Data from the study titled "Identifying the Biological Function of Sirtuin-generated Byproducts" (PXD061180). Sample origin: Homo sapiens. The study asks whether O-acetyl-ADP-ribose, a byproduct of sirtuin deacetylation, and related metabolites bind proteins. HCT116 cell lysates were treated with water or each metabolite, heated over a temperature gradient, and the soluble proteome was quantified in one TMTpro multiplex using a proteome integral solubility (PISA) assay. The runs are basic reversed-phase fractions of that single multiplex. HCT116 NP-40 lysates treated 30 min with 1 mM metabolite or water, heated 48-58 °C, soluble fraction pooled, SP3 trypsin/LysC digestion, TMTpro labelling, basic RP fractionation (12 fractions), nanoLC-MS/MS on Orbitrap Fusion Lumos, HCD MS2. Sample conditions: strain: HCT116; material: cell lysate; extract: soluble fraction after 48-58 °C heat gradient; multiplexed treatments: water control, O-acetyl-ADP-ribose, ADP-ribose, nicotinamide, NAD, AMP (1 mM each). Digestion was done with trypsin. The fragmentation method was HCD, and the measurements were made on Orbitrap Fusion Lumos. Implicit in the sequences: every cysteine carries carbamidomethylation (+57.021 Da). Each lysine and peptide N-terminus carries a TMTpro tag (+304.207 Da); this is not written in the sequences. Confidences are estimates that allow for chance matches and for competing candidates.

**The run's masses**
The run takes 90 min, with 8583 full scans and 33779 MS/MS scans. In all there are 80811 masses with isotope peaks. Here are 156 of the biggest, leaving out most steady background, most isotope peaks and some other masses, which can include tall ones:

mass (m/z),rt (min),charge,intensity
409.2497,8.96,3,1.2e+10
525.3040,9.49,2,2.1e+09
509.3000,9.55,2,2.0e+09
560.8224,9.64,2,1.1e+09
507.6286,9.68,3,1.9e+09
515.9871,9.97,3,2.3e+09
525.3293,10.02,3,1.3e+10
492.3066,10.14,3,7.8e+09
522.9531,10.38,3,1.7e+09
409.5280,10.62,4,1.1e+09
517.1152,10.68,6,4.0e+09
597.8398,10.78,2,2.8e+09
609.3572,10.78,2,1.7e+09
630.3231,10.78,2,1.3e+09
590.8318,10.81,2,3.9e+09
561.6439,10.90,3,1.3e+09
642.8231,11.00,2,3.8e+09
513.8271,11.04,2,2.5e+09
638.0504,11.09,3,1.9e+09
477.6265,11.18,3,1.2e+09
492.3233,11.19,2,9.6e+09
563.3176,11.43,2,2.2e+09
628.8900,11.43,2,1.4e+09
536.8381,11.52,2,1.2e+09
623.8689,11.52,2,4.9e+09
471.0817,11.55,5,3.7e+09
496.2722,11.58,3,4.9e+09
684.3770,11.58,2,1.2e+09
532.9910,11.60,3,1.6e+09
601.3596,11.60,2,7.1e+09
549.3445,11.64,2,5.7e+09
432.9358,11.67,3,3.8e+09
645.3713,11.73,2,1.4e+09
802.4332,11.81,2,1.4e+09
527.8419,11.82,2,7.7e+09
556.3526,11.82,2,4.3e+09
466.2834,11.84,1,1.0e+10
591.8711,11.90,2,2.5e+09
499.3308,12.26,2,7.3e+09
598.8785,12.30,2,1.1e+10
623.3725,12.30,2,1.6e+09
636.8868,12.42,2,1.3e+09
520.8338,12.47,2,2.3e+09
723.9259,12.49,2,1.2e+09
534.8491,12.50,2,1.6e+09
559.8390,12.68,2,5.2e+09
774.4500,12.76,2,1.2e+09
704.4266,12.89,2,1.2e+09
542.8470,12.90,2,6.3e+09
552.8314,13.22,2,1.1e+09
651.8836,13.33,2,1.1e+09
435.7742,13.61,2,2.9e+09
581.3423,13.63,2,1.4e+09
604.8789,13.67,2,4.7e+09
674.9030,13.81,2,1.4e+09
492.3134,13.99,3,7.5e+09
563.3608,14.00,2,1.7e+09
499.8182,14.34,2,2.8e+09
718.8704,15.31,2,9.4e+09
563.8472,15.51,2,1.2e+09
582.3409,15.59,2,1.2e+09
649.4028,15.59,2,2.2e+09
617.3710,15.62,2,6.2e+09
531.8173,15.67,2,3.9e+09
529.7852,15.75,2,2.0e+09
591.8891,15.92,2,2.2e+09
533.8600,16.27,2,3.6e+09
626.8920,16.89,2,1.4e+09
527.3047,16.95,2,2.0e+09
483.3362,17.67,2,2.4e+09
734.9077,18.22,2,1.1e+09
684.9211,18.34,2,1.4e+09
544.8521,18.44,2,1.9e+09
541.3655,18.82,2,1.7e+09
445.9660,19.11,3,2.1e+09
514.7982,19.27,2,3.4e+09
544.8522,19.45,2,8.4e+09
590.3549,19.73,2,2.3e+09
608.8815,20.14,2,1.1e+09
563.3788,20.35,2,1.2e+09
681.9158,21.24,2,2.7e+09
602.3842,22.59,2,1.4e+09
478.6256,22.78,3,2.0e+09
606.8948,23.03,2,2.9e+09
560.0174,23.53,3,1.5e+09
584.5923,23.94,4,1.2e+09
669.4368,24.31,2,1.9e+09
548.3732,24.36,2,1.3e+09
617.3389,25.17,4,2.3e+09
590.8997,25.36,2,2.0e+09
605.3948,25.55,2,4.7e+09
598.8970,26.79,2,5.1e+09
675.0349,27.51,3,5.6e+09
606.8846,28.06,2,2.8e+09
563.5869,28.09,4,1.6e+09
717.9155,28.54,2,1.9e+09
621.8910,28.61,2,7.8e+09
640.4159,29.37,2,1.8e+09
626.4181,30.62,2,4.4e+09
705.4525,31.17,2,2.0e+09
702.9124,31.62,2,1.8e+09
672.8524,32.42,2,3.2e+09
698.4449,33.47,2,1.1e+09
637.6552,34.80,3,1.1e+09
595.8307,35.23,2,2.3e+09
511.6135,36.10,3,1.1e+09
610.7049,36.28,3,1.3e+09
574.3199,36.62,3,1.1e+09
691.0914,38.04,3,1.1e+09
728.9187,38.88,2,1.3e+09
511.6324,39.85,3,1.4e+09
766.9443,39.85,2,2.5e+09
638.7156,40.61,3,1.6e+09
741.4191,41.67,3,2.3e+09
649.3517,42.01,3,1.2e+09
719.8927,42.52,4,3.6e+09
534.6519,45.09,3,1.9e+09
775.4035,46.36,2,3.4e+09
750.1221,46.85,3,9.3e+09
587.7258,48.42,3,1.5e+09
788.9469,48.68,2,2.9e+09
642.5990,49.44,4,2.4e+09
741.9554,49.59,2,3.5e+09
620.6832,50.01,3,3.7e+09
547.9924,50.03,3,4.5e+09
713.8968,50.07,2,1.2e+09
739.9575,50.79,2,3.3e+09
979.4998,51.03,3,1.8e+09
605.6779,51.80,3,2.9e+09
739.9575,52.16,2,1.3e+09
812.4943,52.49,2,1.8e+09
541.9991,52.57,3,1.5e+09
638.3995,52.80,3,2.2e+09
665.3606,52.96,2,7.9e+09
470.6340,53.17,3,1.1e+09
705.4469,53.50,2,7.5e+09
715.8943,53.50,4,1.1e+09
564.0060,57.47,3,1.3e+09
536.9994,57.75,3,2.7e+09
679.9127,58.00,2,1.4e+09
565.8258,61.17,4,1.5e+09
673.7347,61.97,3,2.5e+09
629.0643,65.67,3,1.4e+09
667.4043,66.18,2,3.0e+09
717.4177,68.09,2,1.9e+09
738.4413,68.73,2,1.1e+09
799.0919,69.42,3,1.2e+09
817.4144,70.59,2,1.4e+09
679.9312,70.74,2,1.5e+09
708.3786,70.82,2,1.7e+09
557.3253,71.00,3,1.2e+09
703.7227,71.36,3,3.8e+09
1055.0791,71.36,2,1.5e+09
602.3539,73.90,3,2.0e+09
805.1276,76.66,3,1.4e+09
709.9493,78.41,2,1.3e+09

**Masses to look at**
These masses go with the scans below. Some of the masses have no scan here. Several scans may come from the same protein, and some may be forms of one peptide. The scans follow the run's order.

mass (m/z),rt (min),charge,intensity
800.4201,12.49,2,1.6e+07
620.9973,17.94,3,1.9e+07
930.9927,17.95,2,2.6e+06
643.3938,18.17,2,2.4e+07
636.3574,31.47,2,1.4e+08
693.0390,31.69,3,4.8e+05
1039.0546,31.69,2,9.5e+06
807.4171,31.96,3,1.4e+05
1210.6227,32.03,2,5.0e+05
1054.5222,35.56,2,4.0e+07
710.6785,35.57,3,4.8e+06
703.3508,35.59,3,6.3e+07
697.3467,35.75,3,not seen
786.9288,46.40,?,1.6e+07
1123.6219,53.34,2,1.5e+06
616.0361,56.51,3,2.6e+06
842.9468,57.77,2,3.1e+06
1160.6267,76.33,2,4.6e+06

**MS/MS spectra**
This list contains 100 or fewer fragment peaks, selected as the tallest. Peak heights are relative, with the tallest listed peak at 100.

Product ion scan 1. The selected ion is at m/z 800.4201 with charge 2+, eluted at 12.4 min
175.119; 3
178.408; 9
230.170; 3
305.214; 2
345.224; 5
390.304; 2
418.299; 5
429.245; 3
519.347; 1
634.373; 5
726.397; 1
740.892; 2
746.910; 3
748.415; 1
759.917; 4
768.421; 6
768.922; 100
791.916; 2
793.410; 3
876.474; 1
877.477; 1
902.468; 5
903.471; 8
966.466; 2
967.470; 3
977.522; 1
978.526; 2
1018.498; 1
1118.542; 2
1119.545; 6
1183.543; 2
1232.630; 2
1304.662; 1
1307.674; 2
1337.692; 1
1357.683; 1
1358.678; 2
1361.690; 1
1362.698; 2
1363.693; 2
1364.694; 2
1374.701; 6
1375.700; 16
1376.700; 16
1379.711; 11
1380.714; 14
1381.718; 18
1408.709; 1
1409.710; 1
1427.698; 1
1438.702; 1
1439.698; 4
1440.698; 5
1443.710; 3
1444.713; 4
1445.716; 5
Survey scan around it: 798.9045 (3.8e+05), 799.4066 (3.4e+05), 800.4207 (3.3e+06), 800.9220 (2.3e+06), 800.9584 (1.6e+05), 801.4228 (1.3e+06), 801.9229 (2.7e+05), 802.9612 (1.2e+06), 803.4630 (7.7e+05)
Fragment assignments: 768.421 = p-64^2 | 902.468 = y8-64 | 418.299 = b1 | 634.373 = b3 | 175.119 = y1 | 1118.542 = y10-64 | 390.304 = a1 | 305.214 = tag ion | 966.466 = y8 | 877.477 = b5 iso1 | 748.415 = b4 | 876.474 = b5 | 519.347 = b2 | 977.522 = b6
Best hit: LTDNQTSTM(ox)IR
Confidence: good
Source protein: Protein argonaute-2 (AGO2, Q9UKV8)

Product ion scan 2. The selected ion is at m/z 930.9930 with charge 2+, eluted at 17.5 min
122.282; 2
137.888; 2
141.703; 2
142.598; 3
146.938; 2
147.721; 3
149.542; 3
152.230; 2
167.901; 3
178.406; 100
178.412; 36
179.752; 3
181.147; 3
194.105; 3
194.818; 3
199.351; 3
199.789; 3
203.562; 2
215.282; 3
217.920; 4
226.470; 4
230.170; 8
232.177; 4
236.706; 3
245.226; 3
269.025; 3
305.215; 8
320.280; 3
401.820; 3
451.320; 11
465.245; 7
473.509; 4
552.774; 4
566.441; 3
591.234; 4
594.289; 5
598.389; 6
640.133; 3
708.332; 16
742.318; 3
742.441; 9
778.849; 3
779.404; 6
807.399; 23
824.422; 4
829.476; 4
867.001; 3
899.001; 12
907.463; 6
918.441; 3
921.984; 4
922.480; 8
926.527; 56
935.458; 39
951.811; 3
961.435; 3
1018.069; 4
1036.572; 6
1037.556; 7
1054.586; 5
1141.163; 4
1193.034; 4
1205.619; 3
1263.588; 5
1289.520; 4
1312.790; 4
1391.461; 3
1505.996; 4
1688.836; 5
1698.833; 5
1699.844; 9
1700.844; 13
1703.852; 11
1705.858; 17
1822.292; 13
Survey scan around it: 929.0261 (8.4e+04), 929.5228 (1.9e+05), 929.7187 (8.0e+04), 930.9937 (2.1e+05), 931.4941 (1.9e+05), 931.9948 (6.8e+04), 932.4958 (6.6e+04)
Fragment assignments: 926.527 = y6 | 935.458 = b5 | 807.399 = b4 | 708.332 = b3 | 451.320 = y1 | 742.441 = y4 | 922.480 = p-17^2 | 305.215 = tag ion | 465.245 = b1 | 1037.556 = y7-17 | 779.404 = a4 | 1036.572 = y7-18 | 907.463 = a5 | 598.389 = y2 | 1054.586 = y7 | 594.289 = b2 | 1263.588 = b9 | 921.984 = p-18^2 | 829.476 = y5
Best hit: CENVQPSGSFK
Confidence: firm
Source protein: Serine dehydratase-like (SDSL, Q96GA7)

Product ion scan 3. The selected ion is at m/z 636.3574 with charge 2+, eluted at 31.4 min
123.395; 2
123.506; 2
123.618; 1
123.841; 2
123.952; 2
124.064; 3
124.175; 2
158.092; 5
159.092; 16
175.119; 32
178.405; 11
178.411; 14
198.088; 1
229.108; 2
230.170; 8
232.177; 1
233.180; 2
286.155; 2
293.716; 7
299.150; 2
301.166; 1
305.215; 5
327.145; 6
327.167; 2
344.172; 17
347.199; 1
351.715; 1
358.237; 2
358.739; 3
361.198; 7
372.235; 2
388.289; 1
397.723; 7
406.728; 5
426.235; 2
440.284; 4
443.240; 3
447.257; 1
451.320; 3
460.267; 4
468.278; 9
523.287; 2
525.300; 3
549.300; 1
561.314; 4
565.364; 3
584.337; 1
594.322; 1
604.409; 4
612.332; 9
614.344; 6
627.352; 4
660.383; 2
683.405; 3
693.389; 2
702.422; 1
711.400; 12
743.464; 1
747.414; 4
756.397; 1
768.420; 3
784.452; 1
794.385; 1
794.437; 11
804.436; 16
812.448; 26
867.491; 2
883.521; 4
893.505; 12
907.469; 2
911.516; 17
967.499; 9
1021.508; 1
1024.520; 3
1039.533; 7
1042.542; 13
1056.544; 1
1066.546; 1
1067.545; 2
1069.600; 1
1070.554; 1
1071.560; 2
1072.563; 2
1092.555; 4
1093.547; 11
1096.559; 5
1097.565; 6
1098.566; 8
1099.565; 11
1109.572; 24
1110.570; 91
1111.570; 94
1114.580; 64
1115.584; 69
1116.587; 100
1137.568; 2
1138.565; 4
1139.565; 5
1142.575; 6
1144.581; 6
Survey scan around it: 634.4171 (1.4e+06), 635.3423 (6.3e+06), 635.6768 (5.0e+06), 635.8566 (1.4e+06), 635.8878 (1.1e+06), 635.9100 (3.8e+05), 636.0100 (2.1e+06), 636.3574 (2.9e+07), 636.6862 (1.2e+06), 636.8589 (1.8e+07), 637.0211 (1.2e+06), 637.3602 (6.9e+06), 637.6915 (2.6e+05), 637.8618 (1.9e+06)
Fragment assignments: 175.119 = y1 | 812.448 = b5 | 344.172 = y2-17 | 911.516 = b6 | 159.092 = immonium W | 804.436 = y7 | 711.400 = b4 | 893.505 = b6-18 | 794.437 = b5-18 | 612.332 = b3 | 468.278 = b1 | 361.198 = y2 | 305.215 = tag ion | 158.092 = y1-17 | 627.352 = p-18^2 | 440.284 = a1 | 561.314 = y4 | 460.267 = y3 | 747.414 = y6 | 883.521 = a6 | 525.300 = b2 | 443.240 = y3-17 | 683.405 = a4 | 660.383 = y5 | 693.389 = b4-18 | 784.452 = a5 | 594.322 = b3-18 | 584.337 = a3
Best hit: YGSVTVWR
Confidence: firm
Source protein: Serine/threonine-protein phosphatase 4 catalytic subunit (PPP4C, P60510)

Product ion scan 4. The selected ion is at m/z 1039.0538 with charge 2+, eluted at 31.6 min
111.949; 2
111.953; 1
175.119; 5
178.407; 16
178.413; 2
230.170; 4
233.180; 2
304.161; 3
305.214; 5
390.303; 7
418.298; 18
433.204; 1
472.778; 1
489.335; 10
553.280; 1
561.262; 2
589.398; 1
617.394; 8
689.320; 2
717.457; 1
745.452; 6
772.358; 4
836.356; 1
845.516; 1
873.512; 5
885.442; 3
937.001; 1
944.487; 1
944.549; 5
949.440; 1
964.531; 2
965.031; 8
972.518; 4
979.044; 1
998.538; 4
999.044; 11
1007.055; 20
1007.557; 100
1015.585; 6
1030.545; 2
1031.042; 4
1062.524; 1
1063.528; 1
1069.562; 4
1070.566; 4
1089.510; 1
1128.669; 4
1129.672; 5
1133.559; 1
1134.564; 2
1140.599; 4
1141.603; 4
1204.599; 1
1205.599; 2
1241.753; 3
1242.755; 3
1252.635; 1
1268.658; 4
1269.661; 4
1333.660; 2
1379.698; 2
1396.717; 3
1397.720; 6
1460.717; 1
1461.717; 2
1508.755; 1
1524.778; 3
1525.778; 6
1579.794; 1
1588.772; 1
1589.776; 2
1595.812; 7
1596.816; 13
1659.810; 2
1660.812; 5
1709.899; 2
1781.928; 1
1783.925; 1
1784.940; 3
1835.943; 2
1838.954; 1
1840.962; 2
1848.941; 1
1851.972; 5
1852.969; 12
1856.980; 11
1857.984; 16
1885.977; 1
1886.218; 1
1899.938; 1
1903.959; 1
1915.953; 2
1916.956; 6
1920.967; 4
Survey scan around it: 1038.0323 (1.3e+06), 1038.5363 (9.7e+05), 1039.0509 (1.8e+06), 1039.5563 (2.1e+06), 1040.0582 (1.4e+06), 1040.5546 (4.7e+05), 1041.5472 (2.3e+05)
Fragment assignments: 1007.055 = p-64^2 | 418.298 = b1 | 489.335 = b2 | 617.394 = b3 | 390.303 = a1 | 1595.812 = y14-64 | 1015.585 = b7 | 745.452 = b4 | 1129.672 = b8 iso1 | 873.512 = b5 | 175.119 = y1 | 944.549 = b6 | 305.214 = tag ion | 1128.669 = b8 | 1031.042 = p-17^2 iso1 | 1070.566 = y9-64 iso1 | 1141.603 = y10-64 iso1 | 1140.599 = y10-64 | 1069.562 = y9-64 | 1269.661 = y11-64 iso1 | 1268.658 = y11-64 | 772.358 = y6-64 | 1242.755 = b9 iso1 | 304.161 = y2 | 885.442 = y7-64 | 1524.778 = y13-64 | 1396.717 = y12-64 | 1241.753 = b9 | 1030.545 = p-17^2 | 689.320 = y5 | 1589.776 = y13 iso1 | 1659.810 = y14 | 561.262 = y4 | 836.356 = y6 | 589.398 = a3 | 433.204 = y3 | 1063.528 = y8 iso1 | 949.440 = y7 | 1588.772 = y13 | 717.457 = a4 | 845.516 = a5 | 1460.717 = y12 | 1062.524 = y8 | 1204.599 = y10 | 1133.559 = y9 | 1885.977 = b14-17
Best hit: LAQQQAALLM(ox)QQEER
Confidence: firm
Source protein: Splicing factor 3B subunit 2 (SF3B2, Q13435)

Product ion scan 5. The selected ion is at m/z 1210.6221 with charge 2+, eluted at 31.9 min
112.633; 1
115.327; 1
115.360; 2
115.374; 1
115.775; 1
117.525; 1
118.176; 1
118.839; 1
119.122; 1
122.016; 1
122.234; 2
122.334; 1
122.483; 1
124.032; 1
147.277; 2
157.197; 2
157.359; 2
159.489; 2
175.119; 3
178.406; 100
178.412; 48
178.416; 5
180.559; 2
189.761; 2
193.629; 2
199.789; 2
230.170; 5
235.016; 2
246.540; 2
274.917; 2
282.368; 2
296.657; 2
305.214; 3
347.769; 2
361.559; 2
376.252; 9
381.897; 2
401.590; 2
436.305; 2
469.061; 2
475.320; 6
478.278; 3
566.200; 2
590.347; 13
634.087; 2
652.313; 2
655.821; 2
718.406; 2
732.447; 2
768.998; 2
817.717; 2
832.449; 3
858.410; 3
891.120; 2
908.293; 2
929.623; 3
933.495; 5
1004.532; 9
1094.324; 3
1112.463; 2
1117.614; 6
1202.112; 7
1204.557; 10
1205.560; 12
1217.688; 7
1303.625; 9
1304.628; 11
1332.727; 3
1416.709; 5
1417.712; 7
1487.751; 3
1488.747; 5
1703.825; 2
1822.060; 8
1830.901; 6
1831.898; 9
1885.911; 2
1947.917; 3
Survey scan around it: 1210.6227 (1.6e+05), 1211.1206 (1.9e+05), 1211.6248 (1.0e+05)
Fragment assignments: 590.347 = b3 | 1205.560 = y11 iso1 | 1304.628 = y12 iso1 | 1204.557 = y11 | 1303.625 = y12 | 1831.898 = y17 iso1 | 376.252 = b1 | 1004.532 = b7 | 1417.712 = y13 iso1 | 1202.112 = p-17^2 | 1117.614 = b8 | 1830.901 = y17 | 475.320 = b2 | 1488.747 = y14 iso1 | 933.495 = b6 | 1416.709 = y13 | 858.410 = y7 | 305.214 = tag ion | 1487.751 = y14 | 175.119 = y1 | 832.449 = b5 | 718.406 = b4 | 652.313 = y12^2
Best hit: AVDQNTAIVGSTTGSNYYVR
Confidence: firm
Source protein: 26S proteasome regulatory subunit 6B (PSMC4, P43686)

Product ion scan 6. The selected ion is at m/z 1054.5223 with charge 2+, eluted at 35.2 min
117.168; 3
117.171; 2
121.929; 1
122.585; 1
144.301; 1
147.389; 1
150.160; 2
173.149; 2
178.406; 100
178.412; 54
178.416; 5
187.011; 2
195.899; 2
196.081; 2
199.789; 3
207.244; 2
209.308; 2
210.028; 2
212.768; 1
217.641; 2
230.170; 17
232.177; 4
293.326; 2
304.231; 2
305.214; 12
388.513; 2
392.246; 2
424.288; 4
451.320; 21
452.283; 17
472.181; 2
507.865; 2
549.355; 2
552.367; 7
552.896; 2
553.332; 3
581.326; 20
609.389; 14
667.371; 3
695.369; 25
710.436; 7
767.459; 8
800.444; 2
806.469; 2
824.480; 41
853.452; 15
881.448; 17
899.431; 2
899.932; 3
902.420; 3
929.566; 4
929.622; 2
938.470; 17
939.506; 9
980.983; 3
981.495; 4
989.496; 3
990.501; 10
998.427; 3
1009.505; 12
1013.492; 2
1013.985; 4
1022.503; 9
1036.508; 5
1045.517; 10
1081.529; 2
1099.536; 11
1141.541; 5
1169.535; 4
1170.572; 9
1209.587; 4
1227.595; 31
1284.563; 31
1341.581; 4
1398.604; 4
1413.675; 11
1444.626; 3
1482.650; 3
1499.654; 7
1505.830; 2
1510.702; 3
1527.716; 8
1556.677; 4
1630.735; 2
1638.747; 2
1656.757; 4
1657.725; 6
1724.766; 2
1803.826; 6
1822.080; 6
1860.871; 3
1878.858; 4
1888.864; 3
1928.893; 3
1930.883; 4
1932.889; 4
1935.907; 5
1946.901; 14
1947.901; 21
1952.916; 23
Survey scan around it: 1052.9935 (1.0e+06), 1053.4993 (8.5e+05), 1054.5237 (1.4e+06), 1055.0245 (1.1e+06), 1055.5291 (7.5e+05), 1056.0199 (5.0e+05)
Fragment assignments: 824.480 = y6 | 1284.563 = b8 | 1227.595 = y10 | 695.369 = b3 | 451.320 = y1 | 581.326 = b2 | 452.283 = b1 | 938.470 = b5 | 881.448 = b4 | 853.452 = a4 | 609.389 = y3 | 1009.505 = b6 | 305.214 = tag ion | 1099.536 = y8 | 1413.675 = y11 | 1045.517 = p-18^2 | 939.506 = y7 | 1170.572 = y9 | 1527.716 = y12 | 767.459 = y5 | 710.436 = y4 | 1499.654 = b11 | 552.367 = y2 | 1657.725 = b13 | 1141.541 = a7 | 1656.757 = y13 | 1341.581 = b9 | 424.288 = a1 | 1209.587 = y10-18 | 1556.677 = b12 | 1398.604 = b10 | 1169.535 = b7 | 1510.702 = y12-17 | 553.332 = a2 | 667.371 = a3 | 806.469 = y6-18 | 1081.529 = y8-18 | 1638.747 = y13-18
Best hit: FENWGACDGGTGTK
Confidence: firm
Source protein: Midkine (MDK, P21741)

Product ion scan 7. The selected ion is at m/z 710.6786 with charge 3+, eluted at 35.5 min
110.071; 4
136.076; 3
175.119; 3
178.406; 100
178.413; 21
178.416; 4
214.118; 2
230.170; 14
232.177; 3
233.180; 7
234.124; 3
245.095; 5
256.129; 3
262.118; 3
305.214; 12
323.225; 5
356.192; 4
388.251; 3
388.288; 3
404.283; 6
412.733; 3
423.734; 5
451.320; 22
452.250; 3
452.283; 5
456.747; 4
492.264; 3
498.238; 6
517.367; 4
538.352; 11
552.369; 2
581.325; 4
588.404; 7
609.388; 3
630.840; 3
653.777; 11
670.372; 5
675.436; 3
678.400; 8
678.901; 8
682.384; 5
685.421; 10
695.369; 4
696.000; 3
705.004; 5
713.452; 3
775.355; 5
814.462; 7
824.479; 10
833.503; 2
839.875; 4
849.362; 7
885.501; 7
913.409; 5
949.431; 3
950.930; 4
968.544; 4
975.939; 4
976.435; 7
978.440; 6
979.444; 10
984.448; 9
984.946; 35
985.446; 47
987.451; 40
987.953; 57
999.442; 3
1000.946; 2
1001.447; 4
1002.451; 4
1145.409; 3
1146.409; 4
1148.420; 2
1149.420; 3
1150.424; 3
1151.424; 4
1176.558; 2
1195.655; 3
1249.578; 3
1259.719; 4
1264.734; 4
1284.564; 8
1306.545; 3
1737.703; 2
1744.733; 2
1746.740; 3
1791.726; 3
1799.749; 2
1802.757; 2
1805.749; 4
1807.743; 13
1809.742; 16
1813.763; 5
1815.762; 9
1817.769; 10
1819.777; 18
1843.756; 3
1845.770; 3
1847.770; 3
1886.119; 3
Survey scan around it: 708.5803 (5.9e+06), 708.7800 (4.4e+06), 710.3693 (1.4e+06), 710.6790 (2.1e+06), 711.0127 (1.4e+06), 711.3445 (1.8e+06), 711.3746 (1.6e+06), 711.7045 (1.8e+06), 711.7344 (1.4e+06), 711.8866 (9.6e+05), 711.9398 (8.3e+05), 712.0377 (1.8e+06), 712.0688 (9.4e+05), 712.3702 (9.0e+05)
Fragment assignments: 451.320 = y1 | 305.214 = tag ion | 824.479 = y6 | 775.355 = y12^2 | 452.283 = b1 | 705.004 = p-17^3 | 695.369 = b3 | 581.325 = b2 | 839.875 = y13^2 | 609.388 = y3 | 1249.578 = y10 | 1306.545 = b8 | 552.369 = y2
Best hit: FENWGACDGGTGTK with a sodium ion in place of a proton (+21.982 Da) (unlocalised)
Confidence: tentative
Source protein: Midkine (MDK, P21741), if the peptide is right

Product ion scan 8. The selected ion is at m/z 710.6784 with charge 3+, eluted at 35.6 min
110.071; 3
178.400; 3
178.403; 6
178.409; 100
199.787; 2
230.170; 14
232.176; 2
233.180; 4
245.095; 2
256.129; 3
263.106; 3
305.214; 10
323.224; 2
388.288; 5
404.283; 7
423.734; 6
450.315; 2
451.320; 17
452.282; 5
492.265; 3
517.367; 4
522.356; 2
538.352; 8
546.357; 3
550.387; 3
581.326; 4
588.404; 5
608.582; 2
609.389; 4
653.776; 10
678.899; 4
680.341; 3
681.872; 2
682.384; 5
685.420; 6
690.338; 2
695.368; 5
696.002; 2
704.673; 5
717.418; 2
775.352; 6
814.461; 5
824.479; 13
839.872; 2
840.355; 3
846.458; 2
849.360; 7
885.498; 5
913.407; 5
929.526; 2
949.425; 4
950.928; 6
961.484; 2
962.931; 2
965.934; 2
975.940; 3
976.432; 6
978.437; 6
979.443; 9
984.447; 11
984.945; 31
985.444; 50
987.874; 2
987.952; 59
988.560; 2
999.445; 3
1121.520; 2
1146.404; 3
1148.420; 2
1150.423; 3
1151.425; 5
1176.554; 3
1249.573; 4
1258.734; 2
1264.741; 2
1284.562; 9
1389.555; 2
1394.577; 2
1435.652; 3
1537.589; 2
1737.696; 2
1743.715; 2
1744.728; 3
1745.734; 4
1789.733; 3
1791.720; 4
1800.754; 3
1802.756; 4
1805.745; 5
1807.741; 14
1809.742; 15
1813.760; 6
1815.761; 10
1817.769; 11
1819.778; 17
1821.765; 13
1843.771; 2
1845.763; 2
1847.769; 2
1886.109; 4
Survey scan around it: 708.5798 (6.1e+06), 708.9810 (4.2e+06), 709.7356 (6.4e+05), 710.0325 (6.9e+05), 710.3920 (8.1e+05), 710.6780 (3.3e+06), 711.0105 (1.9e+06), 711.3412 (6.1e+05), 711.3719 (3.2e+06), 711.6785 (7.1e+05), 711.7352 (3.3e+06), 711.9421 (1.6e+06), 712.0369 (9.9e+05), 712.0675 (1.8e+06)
Fragment assignments: no ion series assigned
Best hit: unknown

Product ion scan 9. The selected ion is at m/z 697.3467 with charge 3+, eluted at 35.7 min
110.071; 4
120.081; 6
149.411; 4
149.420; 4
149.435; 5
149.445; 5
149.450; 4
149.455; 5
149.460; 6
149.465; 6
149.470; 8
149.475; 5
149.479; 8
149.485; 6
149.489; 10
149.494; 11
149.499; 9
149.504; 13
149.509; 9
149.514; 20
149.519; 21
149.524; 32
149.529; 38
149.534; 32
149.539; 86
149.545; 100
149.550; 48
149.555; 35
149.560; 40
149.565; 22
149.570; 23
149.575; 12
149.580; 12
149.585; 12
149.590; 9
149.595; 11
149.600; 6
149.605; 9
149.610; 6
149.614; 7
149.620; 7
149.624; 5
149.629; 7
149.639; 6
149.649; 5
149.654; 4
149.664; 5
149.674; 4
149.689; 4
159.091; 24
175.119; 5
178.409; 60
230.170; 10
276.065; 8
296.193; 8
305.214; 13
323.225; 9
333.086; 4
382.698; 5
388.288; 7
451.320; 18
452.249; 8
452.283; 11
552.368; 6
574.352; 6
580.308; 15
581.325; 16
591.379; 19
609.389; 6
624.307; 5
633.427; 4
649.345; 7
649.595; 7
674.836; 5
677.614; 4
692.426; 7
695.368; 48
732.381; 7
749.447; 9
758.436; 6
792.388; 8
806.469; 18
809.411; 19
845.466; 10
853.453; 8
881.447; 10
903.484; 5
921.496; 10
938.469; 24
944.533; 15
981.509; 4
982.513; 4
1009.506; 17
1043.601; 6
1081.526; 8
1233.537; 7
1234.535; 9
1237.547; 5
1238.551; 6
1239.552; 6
Fragment assignments: no ion series assigned
Best hit: unassigned

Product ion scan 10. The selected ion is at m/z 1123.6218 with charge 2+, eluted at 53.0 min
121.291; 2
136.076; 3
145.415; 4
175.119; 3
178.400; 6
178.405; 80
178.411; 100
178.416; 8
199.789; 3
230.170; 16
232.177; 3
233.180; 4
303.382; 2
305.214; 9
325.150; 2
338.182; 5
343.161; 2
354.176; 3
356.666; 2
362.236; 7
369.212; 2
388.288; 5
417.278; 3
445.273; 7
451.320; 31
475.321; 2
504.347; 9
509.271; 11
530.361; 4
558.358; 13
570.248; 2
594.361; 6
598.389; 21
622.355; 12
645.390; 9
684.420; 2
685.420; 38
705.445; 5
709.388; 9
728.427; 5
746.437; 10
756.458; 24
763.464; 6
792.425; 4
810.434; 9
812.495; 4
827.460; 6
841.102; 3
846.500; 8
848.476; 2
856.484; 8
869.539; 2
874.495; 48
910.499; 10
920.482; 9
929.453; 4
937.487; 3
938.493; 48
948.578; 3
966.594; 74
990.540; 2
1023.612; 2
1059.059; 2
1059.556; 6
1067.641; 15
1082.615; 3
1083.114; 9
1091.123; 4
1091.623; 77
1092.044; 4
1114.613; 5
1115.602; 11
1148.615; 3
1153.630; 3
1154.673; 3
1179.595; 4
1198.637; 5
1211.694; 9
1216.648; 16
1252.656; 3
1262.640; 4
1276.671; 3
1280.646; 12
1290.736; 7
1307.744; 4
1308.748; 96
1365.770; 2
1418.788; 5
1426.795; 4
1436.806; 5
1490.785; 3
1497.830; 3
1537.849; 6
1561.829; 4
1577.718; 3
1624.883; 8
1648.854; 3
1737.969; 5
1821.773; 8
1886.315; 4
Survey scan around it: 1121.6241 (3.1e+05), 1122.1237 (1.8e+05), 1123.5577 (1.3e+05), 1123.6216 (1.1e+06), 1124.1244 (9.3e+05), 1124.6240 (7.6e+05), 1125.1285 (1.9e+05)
Fragment assignments: 1308.748 = y10 | 1091.623 = p-64^2 | 966.594 = y6 | 874.495 = b6-64 | 938.493 = b6 | 685.420 = y3 | 451.320 = y1 | 756.458 = y4 | 598.389 = y2 | 1216.648 = b10-64 | 1067.641 = y7 | 558.358 = b3-64 | 622.355 = b3 | 1280.646 = b10 | 509.271 = b2 | 1115.602 = b9-64 | 746.437 = b5-64 | 910.499 = a6 | 810.434 = b5 | 645.390 = b4-64 | 920.482 = b6-18 | 1211.694 = y9 | 709.388 = b4 | 305.214 = tag ion | 1624.883 = y13 | 445.273 = b2-64 | 362.236 = b1 | 1290.736 = y10-18 | 1537.849 = y12 | 594.361 = a3 | 1418.788 = y11-18 | 1436.806 = y11 | 1737.969 = y14 | 1114.613 = p-18^2 | 1561.829 = b13 | 792.425 = b5-18 | 1262.640 = b10-18 | 1179.595 = b9 | 948.578 = y6-18 | 1497.830 = b13-64 | 1490.785 = b12 | 1252.656 = a10 | 1648.854 = b14 | 1154.673 = y8 | 343.161 = internal-PGST | 869.539 = y5 | 369.212 = internal-PLAS
Best hit: GM(ox)ISTQPGSTPLASFK
Confidence: firm
Source protein: BTB/POZ domain-containing protein KCTD3 (KCTD3, Q9Y597) (or a close relative)

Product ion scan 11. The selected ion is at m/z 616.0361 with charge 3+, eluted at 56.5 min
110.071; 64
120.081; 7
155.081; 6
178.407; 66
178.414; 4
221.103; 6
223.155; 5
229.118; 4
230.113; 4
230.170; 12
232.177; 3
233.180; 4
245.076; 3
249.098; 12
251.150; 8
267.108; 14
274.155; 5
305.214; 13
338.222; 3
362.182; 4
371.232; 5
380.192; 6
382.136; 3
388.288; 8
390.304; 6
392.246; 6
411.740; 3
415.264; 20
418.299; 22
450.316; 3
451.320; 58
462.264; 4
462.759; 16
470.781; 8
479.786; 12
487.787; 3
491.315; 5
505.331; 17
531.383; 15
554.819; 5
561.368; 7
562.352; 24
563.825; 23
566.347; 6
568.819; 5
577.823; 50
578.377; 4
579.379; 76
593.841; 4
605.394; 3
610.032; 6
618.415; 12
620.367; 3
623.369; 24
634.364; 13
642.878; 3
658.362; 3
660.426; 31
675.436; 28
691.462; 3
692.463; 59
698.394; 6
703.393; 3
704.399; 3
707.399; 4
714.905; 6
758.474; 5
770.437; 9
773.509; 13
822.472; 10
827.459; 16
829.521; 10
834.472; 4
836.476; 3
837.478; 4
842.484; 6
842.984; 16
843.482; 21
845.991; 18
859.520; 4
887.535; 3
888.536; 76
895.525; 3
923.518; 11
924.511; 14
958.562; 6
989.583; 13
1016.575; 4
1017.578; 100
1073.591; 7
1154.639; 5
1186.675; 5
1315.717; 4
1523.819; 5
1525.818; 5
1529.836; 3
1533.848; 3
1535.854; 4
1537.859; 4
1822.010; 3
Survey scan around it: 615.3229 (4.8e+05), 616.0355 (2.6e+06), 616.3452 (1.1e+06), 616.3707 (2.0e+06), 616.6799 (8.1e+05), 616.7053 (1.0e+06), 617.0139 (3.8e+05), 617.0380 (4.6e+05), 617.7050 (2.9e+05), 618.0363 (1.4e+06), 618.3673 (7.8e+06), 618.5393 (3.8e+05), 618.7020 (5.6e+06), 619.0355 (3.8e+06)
Fragment assignments: 1017.578 = b6 | 579.379 = y2 | 888.536 = b5 | 110.071 = immonium H | 692.463 = y3 | 451.320 = y1 | 577.823 = b7^2 | 660.426 = b3 | 675.436 = y3-17 | 562.352 = y2-17 | 418.299 = b1 | 415.264 = y4^2 | 531.383 = b2 | 267.108 = internal-EH | 773.509 = b4 | 634.364 = b8^2 | 989.583 = a6 | 305.214 = tag ion | 249.098 = internal-EH-18 | 479.786 = y5^2 | 829.521 = y4 | 251.150 = internal-HL | 470.781 = y5-18^2 | 561.368 = y2-18 | 1073.591 = y6 | 380.192 = internal-EHL | 714.905 = y9^2 | 390.304 = a1 | 698.394 = b9^2 | 958.562 = y5 | 610.032 = p-18^3 | 1154.639 = b7 | 223.155 = internal-HL-28 | 568.819 = b7-18^2 | 1186.675 = y7 | 229.118 = internal-LD | 1315.717 = y8 | 593.841 = y7^2 | 362.182 = internal-EHL-18 | 338.222 = y3-17^2 | 658.362 = y8^2 | 382.136 = internal-DEH | 245.076 = internal-DE
Best hit: ILELDEHLQK
Confidence: firm
Source protein: Serine/threonine-protein phosphatase 4 catalytic subunit (PPP4C, P60510)

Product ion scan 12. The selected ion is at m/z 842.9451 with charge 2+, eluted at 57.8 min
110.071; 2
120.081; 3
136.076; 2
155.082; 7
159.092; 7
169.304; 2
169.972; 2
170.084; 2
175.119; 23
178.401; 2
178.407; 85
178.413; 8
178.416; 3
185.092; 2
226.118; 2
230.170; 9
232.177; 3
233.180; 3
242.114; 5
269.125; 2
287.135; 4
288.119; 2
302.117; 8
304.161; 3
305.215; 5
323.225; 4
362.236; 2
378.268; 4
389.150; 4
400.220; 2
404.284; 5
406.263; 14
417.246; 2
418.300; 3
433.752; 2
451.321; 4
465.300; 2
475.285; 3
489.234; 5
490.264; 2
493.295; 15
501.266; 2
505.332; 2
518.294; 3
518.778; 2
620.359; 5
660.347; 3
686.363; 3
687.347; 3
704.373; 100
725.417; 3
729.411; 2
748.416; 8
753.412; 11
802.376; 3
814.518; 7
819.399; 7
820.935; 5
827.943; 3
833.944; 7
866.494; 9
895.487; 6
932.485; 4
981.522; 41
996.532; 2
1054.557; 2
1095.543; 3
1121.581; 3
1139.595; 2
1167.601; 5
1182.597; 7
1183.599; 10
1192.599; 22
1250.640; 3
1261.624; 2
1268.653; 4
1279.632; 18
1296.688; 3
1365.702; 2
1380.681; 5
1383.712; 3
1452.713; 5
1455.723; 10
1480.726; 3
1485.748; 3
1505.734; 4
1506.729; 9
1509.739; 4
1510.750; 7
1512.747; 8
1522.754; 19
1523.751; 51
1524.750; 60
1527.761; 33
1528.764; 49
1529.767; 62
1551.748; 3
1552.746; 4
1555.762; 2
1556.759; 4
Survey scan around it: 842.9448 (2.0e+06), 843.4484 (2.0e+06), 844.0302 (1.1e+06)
Fragment assignments: 704.373 = y5 | 981.522 = b6 | 175.119 = y1 | 1192.599 = y9 | 1279.632 = y10 | 493.295 = b2 | 406.263 = b1 | 753.412 = b4 | 866.494 = b5 | 159.092 = immonium W | 833.944 = p-18^2 | 819.399 = y6 | 305.215 = tag ion | 489.234 = internal-PYLD | 1167.601 = b7 | 1268.653 = b8 | 378.268 = a1 | 932.485 = y7 | 287.135 = y2-17 | 1250.640 = b8-18 | 518.294 = y4 | 687.347 = y5-17 | 475.285 = b2-18 | 686.363 = y5-18 | 1095.543 = y8 | 802.376 = y6-17 | 725.417 = a4 | 304.161 = y2 | 400.220 = y3-17 | 465.300 = a2 | 1261.624 = y10-18 | 417.246 = y3 | 501.266 = y4-17 | 136.076 = immonium Y
Best hit: TSPYLDWTIER
Confidence: firm
Source protein: BTB/POZ domain-containing protein KCTD3 (KCTD3, Q9Y597)

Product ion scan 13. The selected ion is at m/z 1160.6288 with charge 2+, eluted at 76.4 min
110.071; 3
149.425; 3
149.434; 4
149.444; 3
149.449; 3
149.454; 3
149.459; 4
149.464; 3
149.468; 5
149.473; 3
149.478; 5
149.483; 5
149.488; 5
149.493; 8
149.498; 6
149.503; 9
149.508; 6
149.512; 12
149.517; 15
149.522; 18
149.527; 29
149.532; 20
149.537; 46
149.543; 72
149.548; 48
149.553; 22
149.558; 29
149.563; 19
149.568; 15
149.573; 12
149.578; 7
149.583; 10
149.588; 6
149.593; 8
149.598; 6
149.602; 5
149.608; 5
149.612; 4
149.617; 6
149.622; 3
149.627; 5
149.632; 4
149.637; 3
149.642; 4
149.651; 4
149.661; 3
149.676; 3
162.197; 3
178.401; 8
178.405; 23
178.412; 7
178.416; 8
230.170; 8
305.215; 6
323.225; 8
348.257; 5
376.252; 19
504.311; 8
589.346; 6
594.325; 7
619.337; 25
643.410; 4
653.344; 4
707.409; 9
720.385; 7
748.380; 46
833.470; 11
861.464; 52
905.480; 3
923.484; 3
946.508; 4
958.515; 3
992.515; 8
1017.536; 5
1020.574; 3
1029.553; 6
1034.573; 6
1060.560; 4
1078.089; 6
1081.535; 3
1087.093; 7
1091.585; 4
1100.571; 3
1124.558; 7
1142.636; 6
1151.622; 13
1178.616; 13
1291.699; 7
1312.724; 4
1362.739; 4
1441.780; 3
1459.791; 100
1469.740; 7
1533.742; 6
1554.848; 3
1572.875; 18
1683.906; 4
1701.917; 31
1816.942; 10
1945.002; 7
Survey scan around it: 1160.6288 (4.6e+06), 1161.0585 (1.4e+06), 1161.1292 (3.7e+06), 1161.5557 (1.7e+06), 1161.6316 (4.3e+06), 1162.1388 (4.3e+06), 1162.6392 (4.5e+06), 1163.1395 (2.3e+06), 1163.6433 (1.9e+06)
Fragment assignments: 1459.791 = y14 | 861.464 = b5 | 748.380 = b4 | 1701.917 = y16 | 619.337 = b3 | 376.252 = b1 | 1572.875 = y15 | 1178.616 = y11 | 1151.622 = p-18^2 | 833.470 = a5 | 1816.942 = y17 | 992.515 = y9 | 504.311 = b2 | 1291.699 = y12 | 1945.002 = y18 | 720.385 = a4 | 1029.553 = b7 | 305.215 = tag ion | 1078.089 = b18^2 | 1034.573 = b17^2 | 1142.636 = b8 | 348.257 = a1 | 1683.906 = y16-18 | 1091.585 = y10 | 1362.739 = y13 | 1554.848 = b12-17 | 958.515 = b6 | 1441.780 = y14-18 | 905.480 = y8
Best hit: AQDEIPALSVSRPQTGLSF
Confidence: firm
Source protein: 26S proteasome regulatory subunit 6B (PSMC4, P43686)

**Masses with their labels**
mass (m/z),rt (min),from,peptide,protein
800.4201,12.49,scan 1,LTDNQTSTM(ox)IR,AGO2
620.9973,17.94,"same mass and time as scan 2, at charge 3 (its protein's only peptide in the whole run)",CENVQPSGSFK,SDSL (rests on one peptide)
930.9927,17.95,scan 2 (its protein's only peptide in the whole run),CENVQPSGSFK,SDSL (rests on one peptide)
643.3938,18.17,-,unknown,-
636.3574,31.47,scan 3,YGSVTVWR,PPP4C
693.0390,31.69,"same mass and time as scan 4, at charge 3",LAQQQAALLM(ox)QQEER,SF3B2
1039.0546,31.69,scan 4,LAQQQAALLM(ox)QQEER,SF3B2
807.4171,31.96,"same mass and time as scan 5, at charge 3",AVDQNTAIVGSTTGSNYYVR,PSMC4
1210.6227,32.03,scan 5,AVDQNTAIVGSTTGSNYYVR,PSMC4
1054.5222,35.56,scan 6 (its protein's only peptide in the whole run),FENWGACDGGTGTK,MDK (rests on one peptide)
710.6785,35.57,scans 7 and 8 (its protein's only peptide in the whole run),FENWGACDGGTGTK + a sodium ion in place of a proton (+21.982 Da) (site open) (only a guess),"MDK, if the peptide is right (rests on one peptide)"
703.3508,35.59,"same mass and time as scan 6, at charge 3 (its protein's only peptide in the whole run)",FENWGACDGGTGTK,MDK (rests on one peptide)
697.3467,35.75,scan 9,unknown,-
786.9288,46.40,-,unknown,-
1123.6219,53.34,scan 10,GM(ox)ISTQPGSTPLASFK,KCTD3 (or a close relative)
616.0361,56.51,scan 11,ILELDEHLQK,PPP4C
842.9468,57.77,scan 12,TSPYLDWTIER,KCTD3
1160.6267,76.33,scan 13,AQDEIPALSVSRPQTGLSF,PSMC4

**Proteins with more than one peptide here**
- Scans 3 and 11: 2 peptides of Serine/threonine-protein phosphatase 4 catalytic subunit (PPP4C, P60510). These scans cover residues 134-141 and 272-281 of its 307 residues.
- Scans 5 and 13: 2 peptides of 26S proteasome regulatory subunit 6B (PSMC4, P43686). These scans cover residues 11-29 and 95-114 of its 418 residues.
- Scans 10 and 12: 2 peptides of BTB/POZ domain-containing protein KCTD3 (KCTD3, Q9Y597). These scans cover residues 221-231 and 454-469 of its 815 residues. 1 of the peptides could also come from a close relative.